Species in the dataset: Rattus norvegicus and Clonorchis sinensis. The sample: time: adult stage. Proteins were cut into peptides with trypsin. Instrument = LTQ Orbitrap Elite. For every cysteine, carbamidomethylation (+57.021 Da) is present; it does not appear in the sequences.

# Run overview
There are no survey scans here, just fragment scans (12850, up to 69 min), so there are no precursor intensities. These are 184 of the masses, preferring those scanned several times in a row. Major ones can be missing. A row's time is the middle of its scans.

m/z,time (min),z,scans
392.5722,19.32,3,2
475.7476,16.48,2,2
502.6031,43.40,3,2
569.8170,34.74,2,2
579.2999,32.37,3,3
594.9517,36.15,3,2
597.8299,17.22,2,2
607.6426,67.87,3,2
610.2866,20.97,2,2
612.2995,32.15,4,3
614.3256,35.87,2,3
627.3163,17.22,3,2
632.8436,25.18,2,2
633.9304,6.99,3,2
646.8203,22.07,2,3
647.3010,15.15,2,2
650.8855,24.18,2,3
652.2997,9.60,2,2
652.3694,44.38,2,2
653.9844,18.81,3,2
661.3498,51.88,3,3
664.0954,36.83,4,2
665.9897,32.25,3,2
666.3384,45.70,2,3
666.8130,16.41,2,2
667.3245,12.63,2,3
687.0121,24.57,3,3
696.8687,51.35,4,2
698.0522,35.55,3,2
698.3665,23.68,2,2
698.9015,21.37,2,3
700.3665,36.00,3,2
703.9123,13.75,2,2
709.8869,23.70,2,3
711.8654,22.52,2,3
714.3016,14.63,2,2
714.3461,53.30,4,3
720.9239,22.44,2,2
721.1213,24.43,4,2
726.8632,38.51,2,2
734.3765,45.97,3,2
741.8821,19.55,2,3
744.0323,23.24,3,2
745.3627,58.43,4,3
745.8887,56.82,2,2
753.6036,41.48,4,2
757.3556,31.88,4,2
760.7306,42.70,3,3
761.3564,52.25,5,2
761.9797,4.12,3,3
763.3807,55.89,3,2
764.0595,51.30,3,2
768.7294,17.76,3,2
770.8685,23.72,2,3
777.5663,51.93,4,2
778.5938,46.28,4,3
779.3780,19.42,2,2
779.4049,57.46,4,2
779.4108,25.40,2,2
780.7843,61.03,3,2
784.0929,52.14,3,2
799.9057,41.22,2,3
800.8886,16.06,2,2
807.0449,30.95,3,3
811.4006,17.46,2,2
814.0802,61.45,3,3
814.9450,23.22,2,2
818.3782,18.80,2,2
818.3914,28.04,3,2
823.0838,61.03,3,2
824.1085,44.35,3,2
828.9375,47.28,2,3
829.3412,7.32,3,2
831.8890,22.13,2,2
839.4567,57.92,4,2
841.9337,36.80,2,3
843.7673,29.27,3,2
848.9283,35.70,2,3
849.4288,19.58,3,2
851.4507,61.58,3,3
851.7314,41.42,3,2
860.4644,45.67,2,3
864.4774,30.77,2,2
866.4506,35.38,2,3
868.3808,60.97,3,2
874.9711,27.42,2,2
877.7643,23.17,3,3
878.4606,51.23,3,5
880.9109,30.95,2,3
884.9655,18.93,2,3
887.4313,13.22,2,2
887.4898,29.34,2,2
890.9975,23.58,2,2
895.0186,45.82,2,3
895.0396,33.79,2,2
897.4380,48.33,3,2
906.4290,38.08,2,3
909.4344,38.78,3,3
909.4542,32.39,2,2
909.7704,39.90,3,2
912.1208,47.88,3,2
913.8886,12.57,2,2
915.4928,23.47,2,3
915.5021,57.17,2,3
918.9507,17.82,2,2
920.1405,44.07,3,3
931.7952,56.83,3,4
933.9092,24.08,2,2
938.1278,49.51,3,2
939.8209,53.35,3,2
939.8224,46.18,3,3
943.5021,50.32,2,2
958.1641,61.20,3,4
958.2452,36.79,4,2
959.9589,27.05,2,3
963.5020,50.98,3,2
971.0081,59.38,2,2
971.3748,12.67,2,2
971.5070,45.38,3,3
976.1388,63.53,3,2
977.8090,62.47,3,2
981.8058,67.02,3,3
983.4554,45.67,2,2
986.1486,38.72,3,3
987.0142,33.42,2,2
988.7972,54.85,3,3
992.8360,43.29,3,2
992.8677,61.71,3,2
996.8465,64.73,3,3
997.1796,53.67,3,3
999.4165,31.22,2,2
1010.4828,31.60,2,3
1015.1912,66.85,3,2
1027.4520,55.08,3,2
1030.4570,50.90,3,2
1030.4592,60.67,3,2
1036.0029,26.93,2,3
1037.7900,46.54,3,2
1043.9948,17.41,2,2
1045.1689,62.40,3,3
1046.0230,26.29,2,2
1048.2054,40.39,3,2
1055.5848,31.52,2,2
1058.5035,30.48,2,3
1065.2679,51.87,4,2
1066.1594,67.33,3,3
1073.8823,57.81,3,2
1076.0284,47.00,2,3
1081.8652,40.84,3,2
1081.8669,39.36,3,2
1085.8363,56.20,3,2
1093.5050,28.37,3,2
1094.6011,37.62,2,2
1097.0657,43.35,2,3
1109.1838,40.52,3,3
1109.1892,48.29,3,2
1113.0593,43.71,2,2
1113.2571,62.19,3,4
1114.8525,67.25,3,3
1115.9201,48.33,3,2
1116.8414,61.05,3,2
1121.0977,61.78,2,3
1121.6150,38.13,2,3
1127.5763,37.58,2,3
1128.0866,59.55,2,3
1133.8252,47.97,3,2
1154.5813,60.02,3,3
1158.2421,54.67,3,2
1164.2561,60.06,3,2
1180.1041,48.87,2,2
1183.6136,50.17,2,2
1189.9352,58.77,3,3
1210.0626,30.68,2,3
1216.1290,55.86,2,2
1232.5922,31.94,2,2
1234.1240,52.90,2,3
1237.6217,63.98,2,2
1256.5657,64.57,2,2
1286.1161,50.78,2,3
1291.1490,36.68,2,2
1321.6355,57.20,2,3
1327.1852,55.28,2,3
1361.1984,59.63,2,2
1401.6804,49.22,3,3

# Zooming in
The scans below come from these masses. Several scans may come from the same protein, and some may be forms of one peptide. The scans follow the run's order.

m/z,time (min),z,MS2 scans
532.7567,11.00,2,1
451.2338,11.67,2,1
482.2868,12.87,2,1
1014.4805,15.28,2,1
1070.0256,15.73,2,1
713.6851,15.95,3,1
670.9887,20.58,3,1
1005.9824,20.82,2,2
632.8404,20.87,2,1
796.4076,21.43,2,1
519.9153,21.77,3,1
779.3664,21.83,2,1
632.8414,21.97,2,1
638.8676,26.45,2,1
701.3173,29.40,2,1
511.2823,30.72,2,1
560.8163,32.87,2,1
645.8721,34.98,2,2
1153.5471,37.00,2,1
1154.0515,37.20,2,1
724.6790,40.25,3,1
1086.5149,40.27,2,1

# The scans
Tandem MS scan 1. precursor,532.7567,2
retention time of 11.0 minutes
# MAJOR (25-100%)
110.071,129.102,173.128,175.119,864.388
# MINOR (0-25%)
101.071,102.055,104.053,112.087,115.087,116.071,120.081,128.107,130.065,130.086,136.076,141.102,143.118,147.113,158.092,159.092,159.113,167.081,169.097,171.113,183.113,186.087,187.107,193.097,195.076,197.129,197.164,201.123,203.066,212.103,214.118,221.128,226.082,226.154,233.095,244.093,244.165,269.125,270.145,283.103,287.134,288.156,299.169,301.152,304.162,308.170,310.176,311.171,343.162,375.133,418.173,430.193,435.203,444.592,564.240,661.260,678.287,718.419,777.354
Fragment assignments: 102.06 [immonium E] | 104.05 [immonium M] | 112.09 [immonium R-NH3] | 158.09 [y1-NH3] | 159.11 [internal-SV-CO] | 169.10 [internal-SV-H2O] | 173.13 [a2] | 175.12 [y1] | 183.11 [b2-H2O] | 187.11 [internal-SV] | 201.12 [b2] | 214.12 [internal-VN] | 226.08 [internal-NE-H2O] | 244.09 [internal-NE] | 270.15 [b3-H2O] | 287.13 [y2-NH3] | 288.16 [b3] | 301.15 [internal-SVN] | 304.16 [y2] | 343.16 [internal-VNE] | 375.13 [internal-NEM] | 418.17 [y3-NH3] | 430.19 [internal-SVNE] | 435.20 [y3] | 564.24 [y4] | 661.26 [y5-NH3] | 678.29 [y5] | 777.35 [y6] | 864.39 [y7]
Ranking:
1. SLSVNEMER [0.99]
From: glutamate dehydrogenase [NAD(P)(+)] (CLF_110991, G7YLC0)

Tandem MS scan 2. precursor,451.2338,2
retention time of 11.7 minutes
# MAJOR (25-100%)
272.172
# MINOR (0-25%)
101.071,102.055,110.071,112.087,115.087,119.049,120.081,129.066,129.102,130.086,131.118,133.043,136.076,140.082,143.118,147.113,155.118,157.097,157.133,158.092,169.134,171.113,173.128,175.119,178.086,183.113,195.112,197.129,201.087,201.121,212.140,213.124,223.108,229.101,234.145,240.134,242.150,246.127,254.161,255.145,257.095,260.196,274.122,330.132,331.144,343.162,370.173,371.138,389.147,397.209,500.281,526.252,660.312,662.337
Fragment assignments: 101.07 [a2] | 112.09 [immonium R-NH3] | 129.07 [b2] | 133.04 [immonium C(cam)] | 143.12 [internal-GL-CO] | 158.09 [y1-NH3] | 171.11 [internal-GL] | 175.12 [y1] | 242.15 [b3] | 246.13 [internal-LC-CO] | 254.16 [y2-H2O] | 255.15 [y2-NH3] | 272.17 [y2] | 274.12 [internal-LC] | 331.14 [internal-GLC] | 370.17 [y3-NH3] | 389.15 [internal-CID] | 500.28 [y4] | 660.31 [y5]
Ranking:
1. AGLCIDPR [0.75]
2. something else [0.25]
From: glutamate dehydrogenase [NAD(P)(+)] (CLF_110991, G7YLC0), if the peptide is right

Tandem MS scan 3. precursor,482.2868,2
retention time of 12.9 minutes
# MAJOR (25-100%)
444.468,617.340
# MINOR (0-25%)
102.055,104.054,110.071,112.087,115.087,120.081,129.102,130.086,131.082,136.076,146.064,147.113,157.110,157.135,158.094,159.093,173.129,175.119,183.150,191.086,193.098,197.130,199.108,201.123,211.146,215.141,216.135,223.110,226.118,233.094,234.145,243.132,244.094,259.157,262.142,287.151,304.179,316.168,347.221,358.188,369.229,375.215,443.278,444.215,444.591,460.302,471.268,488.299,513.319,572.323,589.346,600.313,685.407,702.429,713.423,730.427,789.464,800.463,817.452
Fragment assignments: 102.06 [immonium E] | 112.09 [immonium R-NH3] | 120.08 [immonium F] | 129.10 [y1-H2O] | 130.09 [y1-NH3] | 147.11 [y1] | 216.14 [y2-H2O] | 234.15 [y2] | 287.15 [b2-NH3] | 304.18 [b2] | 347.22 [a3] | 358.19 [b3-NH3] | 375.22 [b3] | 460.30 [a4] | 471.27 [b4-NH3] | 488.30 [b4] | 572.32 [y5-NH3] | 589.35 [a5] | 600.31 [b5-NH3] | 617.34 [b5] | 702.43 [a6] | 730.43 [b6] | 789.46 [a7] | 817.45 [b7]
Ranking:
1. RFALELSK [0.99]
From: glutamate dehydrogenase [NAD(P)(+)] (CLF_110991, G7YLC0)

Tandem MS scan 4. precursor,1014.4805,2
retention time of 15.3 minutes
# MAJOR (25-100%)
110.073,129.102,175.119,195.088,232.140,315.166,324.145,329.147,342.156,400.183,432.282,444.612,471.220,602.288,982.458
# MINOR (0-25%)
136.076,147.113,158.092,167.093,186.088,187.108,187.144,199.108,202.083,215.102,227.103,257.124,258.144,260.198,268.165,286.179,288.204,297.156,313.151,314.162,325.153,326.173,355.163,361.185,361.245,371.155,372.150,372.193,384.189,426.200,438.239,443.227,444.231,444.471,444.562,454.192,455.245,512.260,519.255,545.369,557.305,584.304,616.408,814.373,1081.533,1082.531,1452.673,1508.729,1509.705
Fragment assignments: 110.07 [immonium H] | 158.09 [y1-NH3] | 167.09 [a2] | 175.12 [y1] | 195.09 [b2] | 268.17 [internal-LGP] | 313.15 [internal-GPGT] | 314.16 [a3] | 324.15 [b3-H2O] | 342.16 [b3] | 361.19 [y3] | 371.16 [internal-PGTD] | 455.25 [b4] | 512.26 [b5] | 519.26 [y5] | 602.29 [y6-CH4SO] | 814.37 [y8-CH4SO] | 982.46 [y10-CH4SO] | 1081.53 [y11-CH4SO] | 1082.53 [y11-CH4SO+i]
Ranking:
1. HGFLGPGTDVPAPDM[+15.9949]GTGER selected as M+1 [0.60]
2. HGFLGP[+15.9949]GTDVPAPDMGTGER selected as M+1 [0.15]
3. something else [0.25]
Positional isomers that this scan does not fully resolve.
From: glutamate dehydrogenase [NAD(P)(+)] (CLF_110991, G7YLC0), if the peptide is right

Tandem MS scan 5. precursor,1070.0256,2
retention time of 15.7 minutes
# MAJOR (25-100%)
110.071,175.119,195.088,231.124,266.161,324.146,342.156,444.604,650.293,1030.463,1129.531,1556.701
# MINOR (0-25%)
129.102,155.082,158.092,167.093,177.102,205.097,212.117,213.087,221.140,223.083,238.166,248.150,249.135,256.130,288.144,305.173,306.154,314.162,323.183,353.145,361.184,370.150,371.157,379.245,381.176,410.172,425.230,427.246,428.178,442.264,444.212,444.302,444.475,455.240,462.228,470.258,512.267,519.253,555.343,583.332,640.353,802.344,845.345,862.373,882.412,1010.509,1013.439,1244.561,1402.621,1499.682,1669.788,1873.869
Fragment assignments: 110.07 [immonium H] | 155.08 [internal-GP] | 158.09 [y1-NH3] | 167.09 [internal-HG-CO] | 175.12 [y1] | 177.10 [internal-GF-CO] | 195.09 [internal-HG] | 205.10 [internal-GF] | 213.09 [internal-PD] | 238.17 [a2] | 248.15 [b2-H2O] | 249.14 [b2-NH3] | 256.13 [internal-PGT] | 266.16 [b2] | 305.17 [b3-H2O] | 306.15 [b3-NH3] | 323.18 [b3] | 342.16 [internal-HGF] | 361.18 [y3] | 371.16 [internal-PGTD] | 381.18 [internal-PAPD] | 455.24 [internal-HGFL] | 462.23 [y4] | 519.25 [y5] | 555.34 [a5] | 583.33 [b5] | 640.35 [b6] | 650.29 [y6] | 845.35 [y8-NH3] | 862.37 [y8] | 1010.51 [b10] | 1013.44 [y10-NH3] | 1030.46 [y10] | 1129.53 [y11] | 1244.56 [y12] | 1402.62 [y14] | 1499.68 [y15] | 1556.70 [y16] | 1669.79 [y17] | 1873.87 [y19]
Ranking:
1. KHGFLGPGTDVPAPDMGTGER [0.99]
From: glutamate dehydrogenase [NAD(P)(+)] (CLF_110991, G7YLC0)

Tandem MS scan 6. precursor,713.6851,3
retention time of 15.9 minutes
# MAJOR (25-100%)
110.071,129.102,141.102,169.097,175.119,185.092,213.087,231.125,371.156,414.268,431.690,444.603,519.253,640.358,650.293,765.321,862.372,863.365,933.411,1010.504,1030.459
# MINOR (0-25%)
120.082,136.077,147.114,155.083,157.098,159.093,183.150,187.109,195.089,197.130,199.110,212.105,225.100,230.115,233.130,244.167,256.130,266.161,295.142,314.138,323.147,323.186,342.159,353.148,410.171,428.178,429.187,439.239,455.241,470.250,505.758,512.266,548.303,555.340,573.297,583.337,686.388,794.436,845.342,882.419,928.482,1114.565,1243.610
The same neutral mass as scan 5, in a different charge state and at about the same time. Recurring here: that scan's b5, b6, b10, y1, y5, y6, y8 and y10.
Fragment assignments: 110.07 [immonium H] | 120.08 [immonium F] | 141.10 [internal-PA-CO] | 155.08 [internal-GP] | 169.10 [internal-PA] | 175.12 [y1] | 185.09 [internal-PD-CO] | 195.09 [internal-HG] | 197.13 [internal-VP] | 212.11 [internal-GPG] | 213.09 [internal-PD] | 256.13 [internal-PGT] | 266.16 [b2] | 323.19 [b3] | 342.16 [internal-HGF] | 371.16 [internal-PGTD] | 431.69 [y8(2+)] | 439.24 [b9-H2O(2+)] | 455.24 [internal-HGFL] | 470.25 [b4] | 505.76 [b10(2+)] | 519.25 [y5] | 555.34 [a5] | 583.34 [b5] | 640.36 [b6] | 650.29 [y6] | 765.32 [y7] | 794.44 [b8] | 845.34 [y8-NH3] | 862.37 [y8] | 933.41 [y9] | 1010.50 [b10] | 1030.46 [y10]
Ranking:
1. KHGFLGPGTDVPAPDMGTGER [0.99]
From: glutamate dehydrogenase [NAD(P)(+)] (CLF_110991, G7YLC0)

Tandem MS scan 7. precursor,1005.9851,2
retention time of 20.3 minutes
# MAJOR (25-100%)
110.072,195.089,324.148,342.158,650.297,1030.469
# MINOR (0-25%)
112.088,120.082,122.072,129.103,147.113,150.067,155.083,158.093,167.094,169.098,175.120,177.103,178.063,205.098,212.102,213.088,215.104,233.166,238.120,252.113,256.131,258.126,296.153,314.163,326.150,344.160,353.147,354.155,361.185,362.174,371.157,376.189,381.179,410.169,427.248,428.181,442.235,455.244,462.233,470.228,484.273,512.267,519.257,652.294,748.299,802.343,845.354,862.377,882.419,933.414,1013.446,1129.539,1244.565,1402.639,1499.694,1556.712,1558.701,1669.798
Compared with scan 6, this peptide measures about 128.08 Da lighter. The peaks in common include that scan's y1, y5, y6, y8, y9 and y10. Moved by the same mass: that scan's b6 to 512.27 (b5 here), b10 to 882.42 (b9 here).
Fragment assignments: 110.07 [immonium H] | 112.09 [immonium R-NH3] | 120.08 [immonium F] | 155.08 [internal-GP] | 158.09 [y1-NH3] | 167.09 [a2] | 169.10 [internal-PA] | 175.12 [y1] | 177.10 [internal-GF-CO] | 195.09 [b2] | 205.10 [internal-GF] | 213.09 [internal-PD] | 215.10 [internal-DV] | 238.12 [internal-PGT-H2O] | 256.13 [internal-PGT] | 314.16 [a3] | 324.15 [b3-H2O] | 342.16 [b3] | 344.16 [y3-NH3] | 361.19 [y3] | 371.16 [internal-PGTD] | 381.18 [internal-PAPD] | 427.25 [a4] | 455.24 [b4] | 462.23 [y4] | 470.23 [internal-PGTDV] | 484.27 [a5] | 512.27 [b5] | 519.26 [y5] | 650.30 [y6] | 748.30 [y7-NH3] | 845.35 [y8-NH3] | 862.38 [y8] | 882.42 [b9] | 933.41 [y9] | 1013.45 [y10-NH3] | 1030.47 [y10] | 1129.54 [y11] | 1244.57 [y12] | 1402.64 [y14] | 1499.69 [y15] | 1556.71 [y16] | 1669.80 [y17]
Ranking:
1. HGFLGPGTDVPAPDMGTGER [0.99]
From: glutamate dehydrogenase [NAD(P)(+)] (CLF_110991, G7YLC0)

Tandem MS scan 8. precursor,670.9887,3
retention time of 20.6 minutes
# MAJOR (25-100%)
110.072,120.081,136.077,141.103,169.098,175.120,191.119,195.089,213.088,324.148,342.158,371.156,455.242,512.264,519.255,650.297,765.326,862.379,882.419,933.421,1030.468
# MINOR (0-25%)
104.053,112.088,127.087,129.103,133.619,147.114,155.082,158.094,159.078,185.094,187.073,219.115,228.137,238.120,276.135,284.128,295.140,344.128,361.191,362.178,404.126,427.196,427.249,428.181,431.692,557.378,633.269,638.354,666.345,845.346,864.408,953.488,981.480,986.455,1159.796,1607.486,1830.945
The same neutral mass as scan 7, at another charge and at about the same time. Recurring here: scan 7's b5, b9, y1, y5, y6, y8, y9 and y10.
Fragment assignments: 104.05 [immonium M] | 110.07 [immonium H] | 112.09 [immonium R-NH3] | 120.08 [immonium F] | 127.09 [internal-GP-CO] | 141.10 [internal-PA-CO] | 155.08 [internal-GP] | 158.09 [y1-NH3] | 159.08 [internal-GT] | 169.10 [internal-PA] | 175.12 [y1] | 185.09 [internal-PD-CO] | 187.07 [internal-GE] | 195.09 [b2] | 213.09 [internal-PD] | 284.13 [internal-APD] | 324.15 [b3-H2O] | 342.16 [b3] | 344.13 [internal-PDM] | 371.16 [internal-PGTD] | 427.25 [a4] | 431.69 [y8(2+)] | 455.24 [b4] | 512.26 [b5] | 519.26 [y5] | 633.27 [y6-NH3] | 650.30 [y6] | 666.35 [b7] | 765.33 [y7] | 845.35 [y8-NH3] | 862.38 [y8] | 864.41 [b9-H2O] | 882.42 [b9] | 933.42 [y9] | 953.49 [a10] | 981.48 [b10] | 1030.47 [y10]
Ranking:
1. HGFLGPGTDVPAPDMGTGER [0.99]
From: glutamate dehydrogenase [NAD(P)(+)] (CLF_110991, G7YLC0)

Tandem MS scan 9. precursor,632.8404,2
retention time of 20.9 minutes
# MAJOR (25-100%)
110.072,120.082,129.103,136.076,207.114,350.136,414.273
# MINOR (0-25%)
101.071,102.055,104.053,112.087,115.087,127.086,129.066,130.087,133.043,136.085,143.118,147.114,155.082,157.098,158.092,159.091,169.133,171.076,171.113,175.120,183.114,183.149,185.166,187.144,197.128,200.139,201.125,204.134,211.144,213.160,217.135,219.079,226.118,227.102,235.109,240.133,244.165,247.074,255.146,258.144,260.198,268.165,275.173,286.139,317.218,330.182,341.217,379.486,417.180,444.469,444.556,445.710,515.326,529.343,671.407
Fragment assignments: 104.05 [immonium M] | 127.09 [internal-PG-CO] | 129.10 [y1-H2O] | 130.09 [y1-NH3] | 136.08 [immonium Y] | 143.12 [internal-IG-CO] | 147.11 [y1] | 155.08 [internal-PG] | 157.10 [internal-GV] | 171.11 [internal-IG] | 183.11 [internal-VT-H2O] | 201.13 [internal-VT] | 207.11 [a2] | 219.08 [internal-DM-CO] | 235.11 [b2] | 240.13 [internal-GVT-H2O] | 247.07 [internal-DM] | 258.14 [internal-GVT] | 260.20 [y2] | 268.17 [internal-PGL] | 317.22 [y3] | 350.14 [b3] | 414.27 [y4] | 417.18 [internal-DMIG] | 515.33 [y5] | 671.41 [y7]
Ranking:
1. YADMIGVTPGLK [0.99]
From: glutamate dehydrogenase [NAD(P)(+)] (CLF_110991, G7YLC0)

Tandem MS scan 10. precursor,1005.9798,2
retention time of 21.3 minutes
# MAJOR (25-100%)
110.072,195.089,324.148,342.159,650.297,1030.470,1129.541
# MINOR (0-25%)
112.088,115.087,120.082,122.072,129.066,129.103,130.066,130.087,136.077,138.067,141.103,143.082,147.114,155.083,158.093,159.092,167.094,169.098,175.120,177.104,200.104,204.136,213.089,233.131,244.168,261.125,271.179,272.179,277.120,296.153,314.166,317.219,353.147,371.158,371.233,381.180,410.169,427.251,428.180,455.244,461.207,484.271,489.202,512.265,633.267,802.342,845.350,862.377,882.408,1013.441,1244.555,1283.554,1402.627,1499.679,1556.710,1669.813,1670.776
The same neutral mass as scan 8, at another charge. The peaks in common include scan 8's b3, b4, b5, b9, y1, y6, y8 and y10.
Fragment assignments: 110.07 [immonium H] | 112.09 [immonium R-NH3] | 120.08 [immonium F] | 141.10 [internal-PA-CO] | 155.08 [internal-GP] | 158.09 [y1-NH3] | 167.09 [a2] | 169.10 [internal-PA] | 175.12 [y1] | 195.09 [b2] | 213.09 [internal-PD] | 314.17 [a3] | 324.15 [b3-H2O] | 342.16 [b3] | 371.16 [internal-PGTD] | 381.18 [internal-PAPD] | 427.25 [a4] | 455.24 [b4] | 484.27 [a5] | 512.27 [b5] | 633.27 [y6-NH3] | 650.30 [y6] | 845.35 [y8-NH3] | 862.38 [y8] | 882.41 [b9] | 1013.44 [y10-NH3] | 1030.47 [y10] | 1129.54 [y11] | 1244.56 [y12] | 1402.63 [y14] | 1499.68 [y15] | 1556.71 [y16] | 1669.81 [y17]
Ranking:
1. HGFLGPGTDVPAPDMGTGER [0.99]
From: glutamate dehydrogenase [NAD(P)(+)] (CLF_110991, G7YLC0)

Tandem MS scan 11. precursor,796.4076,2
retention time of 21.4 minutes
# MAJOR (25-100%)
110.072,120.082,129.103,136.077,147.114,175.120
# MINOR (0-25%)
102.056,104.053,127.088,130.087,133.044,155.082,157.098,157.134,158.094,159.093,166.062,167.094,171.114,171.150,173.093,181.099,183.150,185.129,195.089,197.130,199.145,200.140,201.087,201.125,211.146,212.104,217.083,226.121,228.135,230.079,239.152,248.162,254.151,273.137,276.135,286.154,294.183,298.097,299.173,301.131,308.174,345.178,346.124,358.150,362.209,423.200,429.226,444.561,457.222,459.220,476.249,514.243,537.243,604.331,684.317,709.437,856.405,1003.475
Fragment assignments: 110.07 [immonium H] | 120.08 [immonium F] | 129.10 [a2] | 130.09 [y1-NH3] | 136.08 [immonium Y] | 147.11 [y1] | 157.10 [b2] | 167.09 [internal-HG-CO] | 171.11 [internal-GI] | 195.09 [internal-HG] | 200.14 [internal-LN-CO] | 228.14 [internal-LN] | 230.08 [internal-DN] | 248.16 [y2] | 273.14 [internal-YH-CO] | 301.13 [internal-YH] | 308.17 [internal-HGI] | 345.18 [y3-NH3] | 358.15 [internal-YHG] | 362.21 [y3] | 423.20 [internal-HGID] | 429.23 [a4] | 457.22 [b4] | 459.22 [y4-NH3] | 476.25 [y4] | 514.24 [b5] | 856.41 [b8] | 1003.48 [b9]
Ranking:
1. GVYHGIDNFLNNTK [0.99]
From: glutamate dehydrogenase [NAD(P)(+)] (CLF_110991, G7YLC0)

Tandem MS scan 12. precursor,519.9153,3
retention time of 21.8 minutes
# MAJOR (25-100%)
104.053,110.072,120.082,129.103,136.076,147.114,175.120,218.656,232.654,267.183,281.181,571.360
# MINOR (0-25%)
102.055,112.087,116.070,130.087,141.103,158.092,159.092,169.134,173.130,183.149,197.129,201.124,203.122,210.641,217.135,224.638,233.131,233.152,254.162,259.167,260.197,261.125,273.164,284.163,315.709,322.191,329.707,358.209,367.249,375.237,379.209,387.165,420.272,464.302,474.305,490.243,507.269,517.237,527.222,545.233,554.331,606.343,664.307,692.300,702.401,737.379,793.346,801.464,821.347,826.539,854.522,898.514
Fragment assignments: 102.06 [immonium E] | 104.05 [immonium M] | 112.09 [immonium R-NH3] | 120.08 [immonium F] | 158.09 [y1-NH3] | 175.12 [y1] | 322.19 [y2] | 379.21 [y3] | 387.17 [b3] | 490.24 [y4-NH3] | 507.27 [y4] | 517.24 [a5] | 527.22 [b5-H2O] | 545.23 [b5] | 606.34 [y5] | 664.31 [a6] | 692.30 [b6] | 737.38 [y6] | 793.35 [a7] | 821.35 [b7]
Ranking:
1. RDDGTFEMVQGFR [0.99]
From: glutamate dehydrogenase [NAD(P)(+)] (CLF_110991, G7YLC0)

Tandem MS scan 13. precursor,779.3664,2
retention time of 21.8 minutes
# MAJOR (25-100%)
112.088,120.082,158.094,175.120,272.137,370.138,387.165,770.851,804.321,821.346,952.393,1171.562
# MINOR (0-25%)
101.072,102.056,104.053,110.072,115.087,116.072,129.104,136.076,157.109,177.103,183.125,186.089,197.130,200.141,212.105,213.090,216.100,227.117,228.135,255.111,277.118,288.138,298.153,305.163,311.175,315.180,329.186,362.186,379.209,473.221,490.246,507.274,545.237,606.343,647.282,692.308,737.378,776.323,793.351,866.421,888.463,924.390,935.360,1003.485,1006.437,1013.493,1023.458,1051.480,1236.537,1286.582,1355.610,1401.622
Same neutral mass as scan 12, at another charge and at about the same time. Shared peaks include scan 12's b5, b6, b7, y1, y3, y4, y5 and y6.
Fragment assignments: 101.07 [immonium Q] | 102.06 [immonium E] | 104.05 [immonium M] | 112.09 [immonium R-NH3] | 120.08 [immonium F] | 157.11 [y1-H2O] | 158.09 [y1-NH3] | 175.12 [y1] | 186.09 [internal-QG] | 200.14 [internal-VQ-CO] | 228.14 [internal-VQ] | 255.11 [b2-NH3] | 272.14 [b2] | 277.12 [internal-FE] | 305.16 [y2-NH3] | 362.19 [y3-NH3] | 370.14 [b3-NH3] | 379.21 [y3] | 387.17 [b3] | 490.25 [y4-NH3] | 507.27 [y4] | 545.24 [b5] | 606.34 [y5] | 692.31 [b6] | 737.38 [y6] | 770.85 [p-NH3(2+)] | 793.35 [a7] | 804.32 [b7-NH3] | 821.35 [b7] | 866.42 [y7] | 924.39 [a8] | 935.36 [b8-NH3] | 952.39 [b8] | 1013.49 [y8] | 1171.56 [y10] | 1236.54 [b11] | 1286.58 [y11] | 1401.62 [y12]
Ranking:
1. RDDGTFEMVQGFR [0.99]
From: glutamate dehydrogenase [NAD(P)(+)] (CLF_110991, G7YLC0)

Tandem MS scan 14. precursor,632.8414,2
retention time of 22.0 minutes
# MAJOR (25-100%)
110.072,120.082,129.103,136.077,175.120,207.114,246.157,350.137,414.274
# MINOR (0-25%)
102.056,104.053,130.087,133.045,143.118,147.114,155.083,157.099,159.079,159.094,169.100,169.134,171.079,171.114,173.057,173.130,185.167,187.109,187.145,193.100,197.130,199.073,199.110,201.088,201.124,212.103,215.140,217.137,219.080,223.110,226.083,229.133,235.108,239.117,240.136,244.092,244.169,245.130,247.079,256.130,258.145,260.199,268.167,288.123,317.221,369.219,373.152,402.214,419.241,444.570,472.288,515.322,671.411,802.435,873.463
Same precursor as scan 9. The peaks in common include that scan's b2, b3, y1, y2, y3, y4, y5 and y7.
Fragment assignments: 104.05 [immonium M] | 129.10 [y1-H2O] | 130.09 [y1-NH3] | 136.08 [immonium Y] | 147.11 [y1] | 207.11 [a2] | 235.11 [b2] | 240.14 [internal-GVT-H2O] | 256.13 [internal-TPG] | 258.15 [internal-GVT] | 260.20 [y2] | 268.17 [internal-PGL] | 317.22 [y3] | 350.14 [b3] | 414.27 [y4] | 515.32 [y5] | 671.41 [y7]
Ranking:
1. YADMIGVTPGLK [0.99]
From: glutamate dehydrogenase [NAD(P)(+)] (CLF_110991, G7YLC0)

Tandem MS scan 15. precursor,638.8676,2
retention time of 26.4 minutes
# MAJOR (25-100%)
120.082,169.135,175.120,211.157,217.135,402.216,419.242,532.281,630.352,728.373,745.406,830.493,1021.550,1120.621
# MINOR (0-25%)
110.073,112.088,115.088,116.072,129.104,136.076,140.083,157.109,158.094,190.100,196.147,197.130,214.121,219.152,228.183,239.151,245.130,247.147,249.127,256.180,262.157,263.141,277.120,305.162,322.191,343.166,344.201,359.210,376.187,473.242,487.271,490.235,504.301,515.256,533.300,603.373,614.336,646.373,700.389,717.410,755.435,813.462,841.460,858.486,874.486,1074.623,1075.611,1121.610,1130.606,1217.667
Fragment assignments: 112.09 [immonium R-NH3] | 120.08 [immonium F] | 157.11 [y1-H2O] | 158.09 [y1-NH3] | 175.12 [y1] | 214.12 [internal-VN] | 217.14 [internal-PF-CO] | 219.15 [internal-VF-CO] | 228.18 [a2] | 239.15 [b2-NH3] | 245.13 [internal-PF] | 247.15 [internal-VF] | 249.13 [internal-FE-CO] | 256.18 [b2] | 277.12 [internal-FE] | 305.16 [y2-NH3] | 322.19 [y2] | 343.17 [internal-EVN] | 376.19 [internal-VFE] | 402.22 [y3-NH3] | 419.24 [y3] | 490.24 [internal-FEVN] | 515.26 [b4-NH3] | 532.28 [b4] | 614.34 [b5-NH3] | 630.35 [p-NH3(2+)] | 646.37 [y5] | 717.41 [a6] | 728.37 [b6-NH3] | 745.41 [b6] | 830.49 [a7] | 841.46 [b7-NH3] | 858.49 [b7] | 874.49 [y7] | 1021.55 [y8] | 1120.62 [y9]
Ranking:
1. RVFEVNLPFR [0.99]
From: glutamate dehydrogenase [NAD(P)(+)] (CLF_110991, G7YLC0)

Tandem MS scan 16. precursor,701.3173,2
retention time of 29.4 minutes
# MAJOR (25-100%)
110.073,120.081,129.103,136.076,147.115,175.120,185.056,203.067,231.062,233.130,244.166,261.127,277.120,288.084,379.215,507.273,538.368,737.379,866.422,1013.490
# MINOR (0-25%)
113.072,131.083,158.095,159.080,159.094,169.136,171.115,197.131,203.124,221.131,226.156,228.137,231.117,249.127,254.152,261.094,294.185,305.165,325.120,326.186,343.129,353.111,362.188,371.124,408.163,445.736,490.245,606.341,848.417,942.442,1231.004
Relative to scan 13, the neutral mass is about 156.10 Da lighter. Recurring here: scan 13's y1, y3, y4, y5, y6, y7 and y8. Moved by the same mass: that scan's b3 to 231.06 (b2 here).
Fragment assignments: 120.08 [immonium F] | 158.10 [y1-NH3] | 175.12 [y1] | 203.07 [a2] | 203.12 [internal-MV-CO] | 221.13 [internal-TF-CO] | 228.14 [internal-VQ] | 231.06 [b2] | 231.12 [internal-MV] | 249.13 [internal-TF] | 261.09 [internal-EM] | 277.12 [internal-FE] | 288.08 [b3] | 305.17 [y2-NH3] | 362.19 [y3-NH3] | 371.12 [b4-H2O] | 379.22 [y3] | 408.16 [internal-FEM] | 490.25 [y4-NH3] | 507.27 [y4] | 606.34 [y5] | 737.38 [y6] | 848.42 [y7-H2O] | 866.42 [y7] | 1013.49 [y8]
Ranking:
1. DDGTFEMVQGFR [0.99]
From: glutamate dehydrogenase [NAD(P)(+)] (CLF_110991, G7YLC0)

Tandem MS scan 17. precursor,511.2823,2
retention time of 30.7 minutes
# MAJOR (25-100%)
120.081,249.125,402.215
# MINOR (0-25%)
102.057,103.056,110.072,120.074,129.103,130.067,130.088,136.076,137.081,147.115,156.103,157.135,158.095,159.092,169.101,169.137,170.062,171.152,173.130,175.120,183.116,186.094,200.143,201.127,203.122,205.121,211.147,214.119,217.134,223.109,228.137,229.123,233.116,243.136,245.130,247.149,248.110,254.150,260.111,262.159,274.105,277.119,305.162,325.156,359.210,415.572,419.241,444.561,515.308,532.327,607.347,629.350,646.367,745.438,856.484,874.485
Against scan 15, this peptide measures about 255.17 Da lighter. The peaks in common include that scan's y1, y3, y5 and y7. Moved by the same mass: that scan's b4 to 277.12 (b2 here).
Fragment assignments: 102.06 [immonium E] | 120.08 [immonium F] | 158.10 [y1-NH3] | 175.12 [y1] | 211.15 [internal-LP] | 214.12 [internal-VN] | 217.13 [internal-PF-CO] | 245.13 [internal-PF] | 249.13 [a2] | 277.12 [b2] | 305.16 [y2-NH3] | 402.22 [y3-NH3] | 419.24 [y3] | 532.33 [y4] | 629.35 [y5-NH3] | 646.37 [y5] | 745.44 [y6] | 874.49 [y7]
Ranking:
1. FEVNLPFR [0.99]
From: glutamate dehydrogenase [NAD(P)(+)] (CLF_110991, G7YLC0)

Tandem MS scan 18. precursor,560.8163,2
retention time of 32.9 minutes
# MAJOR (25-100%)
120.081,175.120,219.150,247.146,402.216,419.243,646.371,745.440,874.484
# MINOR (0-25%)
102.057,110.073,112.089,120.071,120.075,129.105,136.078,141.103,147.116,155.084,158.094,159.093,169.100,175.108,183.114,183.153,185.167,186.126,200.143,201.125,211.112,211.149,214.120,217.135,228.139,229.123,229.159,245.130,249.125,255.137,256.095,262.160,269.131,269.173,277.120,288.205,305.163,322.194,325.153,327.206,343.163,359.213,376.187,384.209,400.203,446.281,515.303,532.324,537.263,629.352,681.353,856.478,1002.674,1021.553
Against scan 17, this peptide measures about 99.07 Da heavier. Recurring here: scan 17's y1, y3, y4, y5, y6 and y7. Shifted by that mass: that scan's b2 to 376.19 (b3 here).
Fragment assignments: 102.06 [immonium E] | 112.09 [immonium R-NH3] | 120.08 [immonium F] | 158.09 [y1-NH3] | 175.12 [y1] | 186.13 [internal-VN-CO] | 214.12 [internal-VN] | 217.14 [internal-PF-CO] | 219.15 [a2] | 245.13 [internal-PF] | 247.15 [b2] | 249.13 [internal-FE-CO] | 277.12 [internal-FE] | 305.16 [y2-NH3] | 325.15 [internal-EVN-H2O] | 327.21 [internal-VNL] | 343.16 [internal-EVN] | 376.19 [b3] | 402.22 [y3-NH3] | 419.24 [y3] | 515.30 [y4-NH3] | 532.32 [y4] | 646.37 [y5] | 745.44 [y6] | 856.48 [y7-H2O] | 874.48 [y7] | 1021.55 [y8]
Ranking:
1. VFEVNLPFR [0.99]
From: glutamate dehydrogenase [NAD(P)(+)] (CLF_110991, G7YLC0)

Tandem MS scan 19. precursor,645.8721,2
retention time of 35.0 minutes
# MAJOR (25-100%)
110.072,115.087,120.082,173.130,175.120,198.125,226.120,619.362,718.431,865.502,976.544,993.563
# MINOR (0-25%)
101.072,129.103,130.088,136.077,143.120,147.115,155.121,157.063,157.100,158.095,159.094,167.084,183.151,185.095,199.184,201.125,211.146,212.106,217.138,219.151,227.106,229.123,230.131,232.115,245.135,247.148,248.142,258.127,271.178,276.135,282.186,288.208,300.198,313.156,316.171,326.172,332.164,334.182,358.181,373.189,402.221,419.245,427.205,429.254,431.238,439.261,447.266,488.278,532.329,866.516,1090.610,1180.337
Fragment assignments: 101.07 [immonium Q] | 120.08 [immonium F] | 157.10 [internal-SP-CO] | 158.10 [y1-NH3] | 167.08 [internal-SP-H2O] | 173.13 [a2] | 175.12 [y1] | 185.10 [internal-SP] | 198.13 [internal-PQ-CO] | 201.13 [b2] | 217.14 [internal-LM-CO] | 226.12 [internal-PQ] | 245.14 [internal-LM] | 248.14 [internal-QF-CO] | 271.18 [y2-NH3] | 276.14 [internal-QF] | 288.21 [y2] | 332.16 [internal-SLM] | 373.19 [internal-PQF] | 402.22 [y3-NH3] | 419.25 [y3] | 431.24 [internal-VSLM] | 447.27 [internal-FVSL] | 488.28 [y8-H2O(2+)] | 532.33 [y4] | 619.36 [y5] | 718.43 [y6] | 865.50 [y7] | 976.54 [y8-NH3] | 993.56 [y8] | 1090.61 [y9]
Ranking:
1. LSPQFVSLMIR [0.99]
From: Sorcin (CSKR_100232, A0A3R7FK18)

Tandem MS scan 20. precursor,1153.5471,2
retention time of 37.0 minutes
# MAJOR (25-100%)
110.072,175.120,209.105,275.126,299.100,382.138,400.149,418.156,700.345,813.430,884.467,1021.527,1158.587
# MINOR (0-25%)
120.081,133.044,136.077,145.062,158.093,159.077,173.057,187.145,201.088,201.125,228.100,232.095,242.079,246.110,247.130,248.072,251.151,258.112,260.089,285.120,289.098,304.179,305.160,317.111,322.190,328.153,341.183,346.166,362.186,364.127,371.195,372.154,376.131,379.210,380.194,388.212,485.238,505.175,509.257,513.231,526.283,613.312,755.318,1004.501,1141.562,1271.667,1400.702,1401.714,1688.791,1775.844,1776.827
Fragment assignments: 110.07 [immonium H] | 120.08 [immonium F] | 133.04 [immonium C(cam)] | 145.06 [a2] | 158.09 [y1-NH3] | 159.08 [internal-GT] | 173.06 [b2] | 175.12 [y1] | 201.13 [internal-IS] | 209.11 [internal-HA] | 228.10 [internal-SGT-H2O] | 232.10 [a3] | 242.08 [b3-H2O] | 246.11 [internal-SGT] | 247.13 [internal-HH-CO] | 248.07 [internal-SC] | 251.15 [internal-LH] | 258.11 [internal-QE] | 260.09 [b3] | 275.13 [internal-HH] | 289.10 [internal-CQ] | 299.10 [b4-H2O] | 304.18 [y2-H2O] | 305.16 [y2-NH3] | 317.11 [b4] | 322.19 [y2] | 346.17 [internal-HHA] | 362.19 [y3-NH3] | 371.20 [internal-QEL] | 376.13 [internal-SCQ] | 379.21 [y3] | 380.19 [internal-ELH] | 388.21 [internal-LHH] | 400.15 [b5-H2O] | 418.16 [b5] | 505.18 [internal-SCQE] | 509.26 [y4-NH3] | 513.23 [b6-H2O] | 526.28 [y4] | 613.31 [y5] | 700.35 [y6] | 813.43 [y7] | 884.47 [y8] | 1004.50 [y9-NH3] | 1021.53 [y9] | 1141.56 [y10-NH3] | 1158.59 [y10] | 1271.67 [y11] | 1688.79 [y14] | 1775.84 [y15]
Ranking:
1. DGSGTISCQELHHALSSFGFR [0.99]
From: Sorcin (CSKR_100232, A0A3R7FK18)

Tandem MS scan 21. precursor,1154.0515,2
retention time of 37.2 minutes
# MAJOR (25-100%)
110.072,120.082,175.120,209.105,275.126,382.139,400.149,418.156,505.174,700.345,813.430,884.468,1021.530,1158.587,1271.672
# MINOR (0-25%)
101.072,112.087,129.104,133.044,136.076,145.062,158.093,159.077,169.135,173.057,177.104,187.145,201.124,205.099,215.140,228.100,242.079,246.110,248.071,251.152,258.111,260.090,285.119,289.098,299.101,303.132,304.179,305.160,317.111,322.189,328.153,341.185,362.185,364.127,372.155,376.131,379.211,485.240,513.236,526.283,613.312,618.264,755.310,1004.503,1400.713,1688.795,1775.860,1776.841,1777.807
Fragment assignments: 101.07 [immonium Q] | 110.07 [immonium H] | 112.09 [immonium R-NH3] | 120.08 [immonium F] | 133.04 [immonium C(cam)] | 145.06 [a2] | 158.09 [y1-NH3] | 159.08 [internal-GT] | 173.06 [b2] | 175.12 [y1] | 177.10 [internal-FG-CO] | 187.15 [internal-TI-CO] | 201.12 [internal-IS] | 205.10 [internal-FG] | 209.11 [internal-HA] | 215.14 [internal-TI] | 228.10 [internal-SGT-H2O] | 242.08 [b3-H2O] | 246.11 [internal-SGT] | 248.07 [internal-SC] | 251.15 [internal-LH] | 258.11 [internal-QE] | 260.09 [b3] | 275.13 [internal-HH] | 289.10 [internal-CQ] | 299.10 [b4-H2O] | 303.13 [internal-GSGT] | 304.18 [y2-H2O] | 305.16 [y2-NH3] | 317.11 [b4] | 322.19 [y2] | 362.19 [y3-NH3] | 376.13 [internal-SCQ] | 379.21 [y3] | 400.15 [b5-H2O] | 418.16 [b5] | 505.17 [internal-SCQE] | 513.24 [b6-H2O] | 526.28 [y4] | 613.31 [y5] | 700.35 [y6] | 813.43 [y7] | 884.47 [y8] | 1004.50 [y9-NH3] | 1021.53 [y9] | 1158.59 [y10] | 1271.67 [y11] | 1400.71 [y12] | 1688.80 [y14]
Ranking:
1. DGSGTISCQELHHALSSFGFR selected as M+1 [0.99]
From: Sorcin (CSKR_100232, A0A3R7FK18)

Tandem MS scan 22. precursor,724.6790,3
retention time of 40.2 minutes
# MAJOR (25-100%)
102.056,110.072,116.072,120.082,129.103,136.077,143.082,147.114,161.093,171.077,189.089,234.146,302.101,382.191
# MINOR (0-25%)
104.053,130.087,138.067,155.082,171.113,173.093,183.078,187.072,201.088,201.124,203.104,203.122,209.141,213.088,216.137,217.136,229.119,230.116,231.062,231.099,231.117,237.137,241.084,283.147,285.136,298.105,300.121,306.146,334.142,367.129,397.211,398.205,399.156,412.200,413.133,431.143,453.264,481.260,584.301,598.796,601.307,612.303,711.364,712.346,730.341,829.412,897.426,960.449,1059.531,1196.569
Fragment assignments: 102.06 [immonium E] | 104.05 [immonium M] | 110.07 [immonium H] | 120.08 [immonium F] | 129.10 [y1-H2O] | 130.09 [y1-NH3] | 136.08 [immonium Y] | 147.11 [y1] | 161.09 [a2] | 171.08 [b2-H2O] | 173.09 [internal-EA-CO] | 183.08 [internal-EA-H2O] | 187.07 [internal-AD] | 189.09 [b2] | 201.09 [internal-EA] | 201.12 [internal-DI-CO] | 203.10 [internal-TE-CO] | 203.12 [internal-VM-CO] | 209.14 [internal-HV-CO] | 213.09 [internal-TE-H2O] | 216.14 [y2-H2O] | 229.12 [internal-DI] | 231.06 [internal-DD] | 231.10 [internal-TE] | 231.12 [internal-VM] | 234.15 [y2] | 237.14 [internal-HV] | 285.14 [internal-FH] | 300.12 [b3-H2O] | 302.10 [internal-ADD] | 334.14 [internal-EGF] | 382.19 [internal-PFH] | 397.21 [y3] | 431.14 [internal-EADD] | 481.26 [internal-PFHV] | 598.80 [y10(2+)] | 601.31 [y5] | 612.30 [internal-PFHVM] | 712.35 [y12-NH3(2+)] | 730.34 [y6] | 829.41 [y7] | 960.45 [y8] | 1059.53 [y9] | 1196.57 [y10]
Ranking:
1. STEADDIPFHVMVEGFYSK [0.99]
From: glutamate dehydrogenase [NAD(P)(+)] (CLF_110991, G7YLC0)

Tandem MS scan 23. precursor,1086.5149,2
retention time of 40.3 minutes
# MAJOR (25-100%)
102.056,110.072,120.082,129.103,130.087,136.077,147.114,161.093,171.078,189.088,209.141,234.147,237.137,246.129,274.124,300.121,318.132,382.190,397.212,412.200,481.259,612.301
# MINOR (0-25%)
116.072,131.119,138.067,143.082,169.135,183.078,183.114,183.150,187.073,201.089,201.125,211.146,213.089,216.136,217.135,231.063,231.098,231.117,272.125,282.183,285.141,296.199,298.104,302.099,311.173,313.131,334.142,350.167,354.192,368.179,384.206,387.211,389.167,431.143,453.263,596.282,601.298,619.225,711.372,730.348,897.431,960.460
Same neutral mass as scan 22, in a different charge state and at about the same time. Shared peaks include that scan's b2, y1, y2, y3, y5, y6 and y8.
Fragment assignments: 102.06 [immonium E] | 110.07 [immonium H] | 120.08 [immonium F] | 129.10 [y1-H2O] | 130.09 [y1-NH3] | 136.08 [immonium Y] | 147.11 [y1] | 161.09 [a2] | 171.08 [b2-H2O] | 183.08 [internal-EA-H2O] | 183.15 [internal-IP-CO] | 187.07 [internal-AD] | 189.09 [b2] | 201.09 [internal-EA] | 209.14 [internal-HV-CO] | 211.15 [internal-IP] | 213.09 [internal-TE-H2O] | 216.14 [y2-H2O] | 231.06 [internal-DD] | 231.10 [internal-TE] | 231.12 [internal-VM] | 234.15 [y2] | 237.14 [internal-HV] | 300.12 [b3-H2O] | 302.10 [internal-ADD] | 318.13 [b3] | 334.14 [internal-EGF] | 368.18 [internal-HVM] | 382.19 [internal-PFH] | 384.21 [internal-FHV] | 389.17 [b4] | 397.21 [y3] | 431.14 [internal-EADD] | 481.26 [internal-PFHV] | 601.30 [y5] | 612.30 [internal-PFHVM] | 619.23 [b6] | 711.37 [internal-PFHVMV] | 730.35 [y6] | 960.46 [y8]
Ranking:
1. STEADDIPFHVMVEGFYSK [0.99]
From: glutamate dehydrogenase [NAD(P)(+)] (CLF_110991, G7YLC0)

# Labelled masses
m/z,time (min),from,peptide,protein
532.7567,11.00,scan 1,SLSVNEMER,glutamate dehydrogenase [NAD(P)(+)] (G7YLC0)
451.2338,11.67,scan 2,AGLCIDPR (uncertain),"glutamate dehydrogenase [NAD(P)(+)] (G7YLC0), if the peptide is right"
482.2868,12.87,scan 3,RFALELSK,glutamate dehydrogenase [NAD(P)(+)] (G7YLC0)
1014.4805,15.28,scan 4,HGFLGPGTDVPAPDM[+15.9949]GTGER selected as M+1 (uncertain),"glutamate dehydrogenase [NAD(P)(+)] (G7YLC0), if the peptide is right"
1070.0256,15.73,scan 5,KHGFLGPGTDVPAPDMGTGER,glutamate dehydrogenase [NAD(P)(+)] (G7YLC0)
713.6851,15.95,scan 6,KHGFLGPGTDVPAPDMGTGER,glutamate dehydrogenase [NAD(P)(+)] (G7YLC0)
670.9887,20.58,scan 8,HGFLGPGTDVPAPDMGTGER,glutamate dehydrogenase [NAD(P)(+)] (G7YLC0)
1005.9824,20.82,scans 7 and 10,HGFLGPGTDVPAPDMGTGER,glutamate dehydrogenase [NAD(P)(+)] (G7YLC0)
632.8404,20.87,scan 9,YADMIGVTPGLK,glutamate dehydrogenase [NAD(P)(+)] (G7YLC0)
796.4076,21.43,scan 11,GVYHGIDNFLNNTK,glutamate dehydrogenase [NAD(P)(+)] (G7YLC0)
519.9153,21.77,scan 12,RDDGTFEMVQGFR,glutamate dehydrogenase [NAD(P)(+)] (G7YLC0)
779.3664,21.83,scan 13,RDDGTFEMVQGFR,glutamate dehydrogenase [NAD(P)(+)] (G7YLC0)
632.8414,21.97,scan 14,YADMIGVTPGLK,glutamate dehydrogenase [NAD(P)(+)] (G7YLC0)
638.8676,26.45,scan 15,RVFEVNLPFR,glutamate dehydrogenase [NAD(P)(+)] (G7YLC0)
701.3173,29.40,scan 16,DDGTFEMVQGFR,glutamate dehydrogenase [NAD(P)(+)] (G7YLC0)
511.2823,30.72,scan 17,FEVNLPFR,glutamate dehydrogenase [NAD(P)(+)] (G7YLC0)
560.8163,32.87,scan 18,VFEVNLPFR,glutamate dehydrogenase [NAD(P)(+)] (G7YLC0)
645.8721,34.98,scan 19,LSPQFVSLMIR,Sorcin (A0A3R7FK18)
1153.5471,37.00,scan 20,DGSGTISCQELHHALSSFGFR,Sorcin (A0A3R7FK18)
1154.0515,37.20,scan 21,DGSGTISCQELHHALSSFGFR selected as M+1,Sorcin (A0A3R7FK18)
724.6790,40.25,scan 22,STEADDIPFHVMVEGFYSK,glutamate dehydrogenase [NAD(P)(+)] (G7YLC0)
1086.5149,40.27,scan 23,STEADDIPFHVMVEGFYSK,glutamate dehydrogenase [NAD(P)(+)] (G7YLC0)

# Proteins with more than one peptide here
- Scans 1, 3, 5, 6, 7, 8, 9, 10, 11, 12, 13, 14, 15, 16, 17, 18, 22 and 23: 12 peptides of glutamate dehydrogenase [NAD(P)(+)] (CLF_110991, G7YLC0). These scans cover residues 53-71, 109-131, 187-195, 199-226 and 270-295 of its 551 residues. Scans 2 and 4 may belong here too.
- Scans 19, 20 and 21: 2 peptides of Sorcin (CSKR_100232, A0A3R7FK18). These scans cover residues 325-356 of its 412 residues.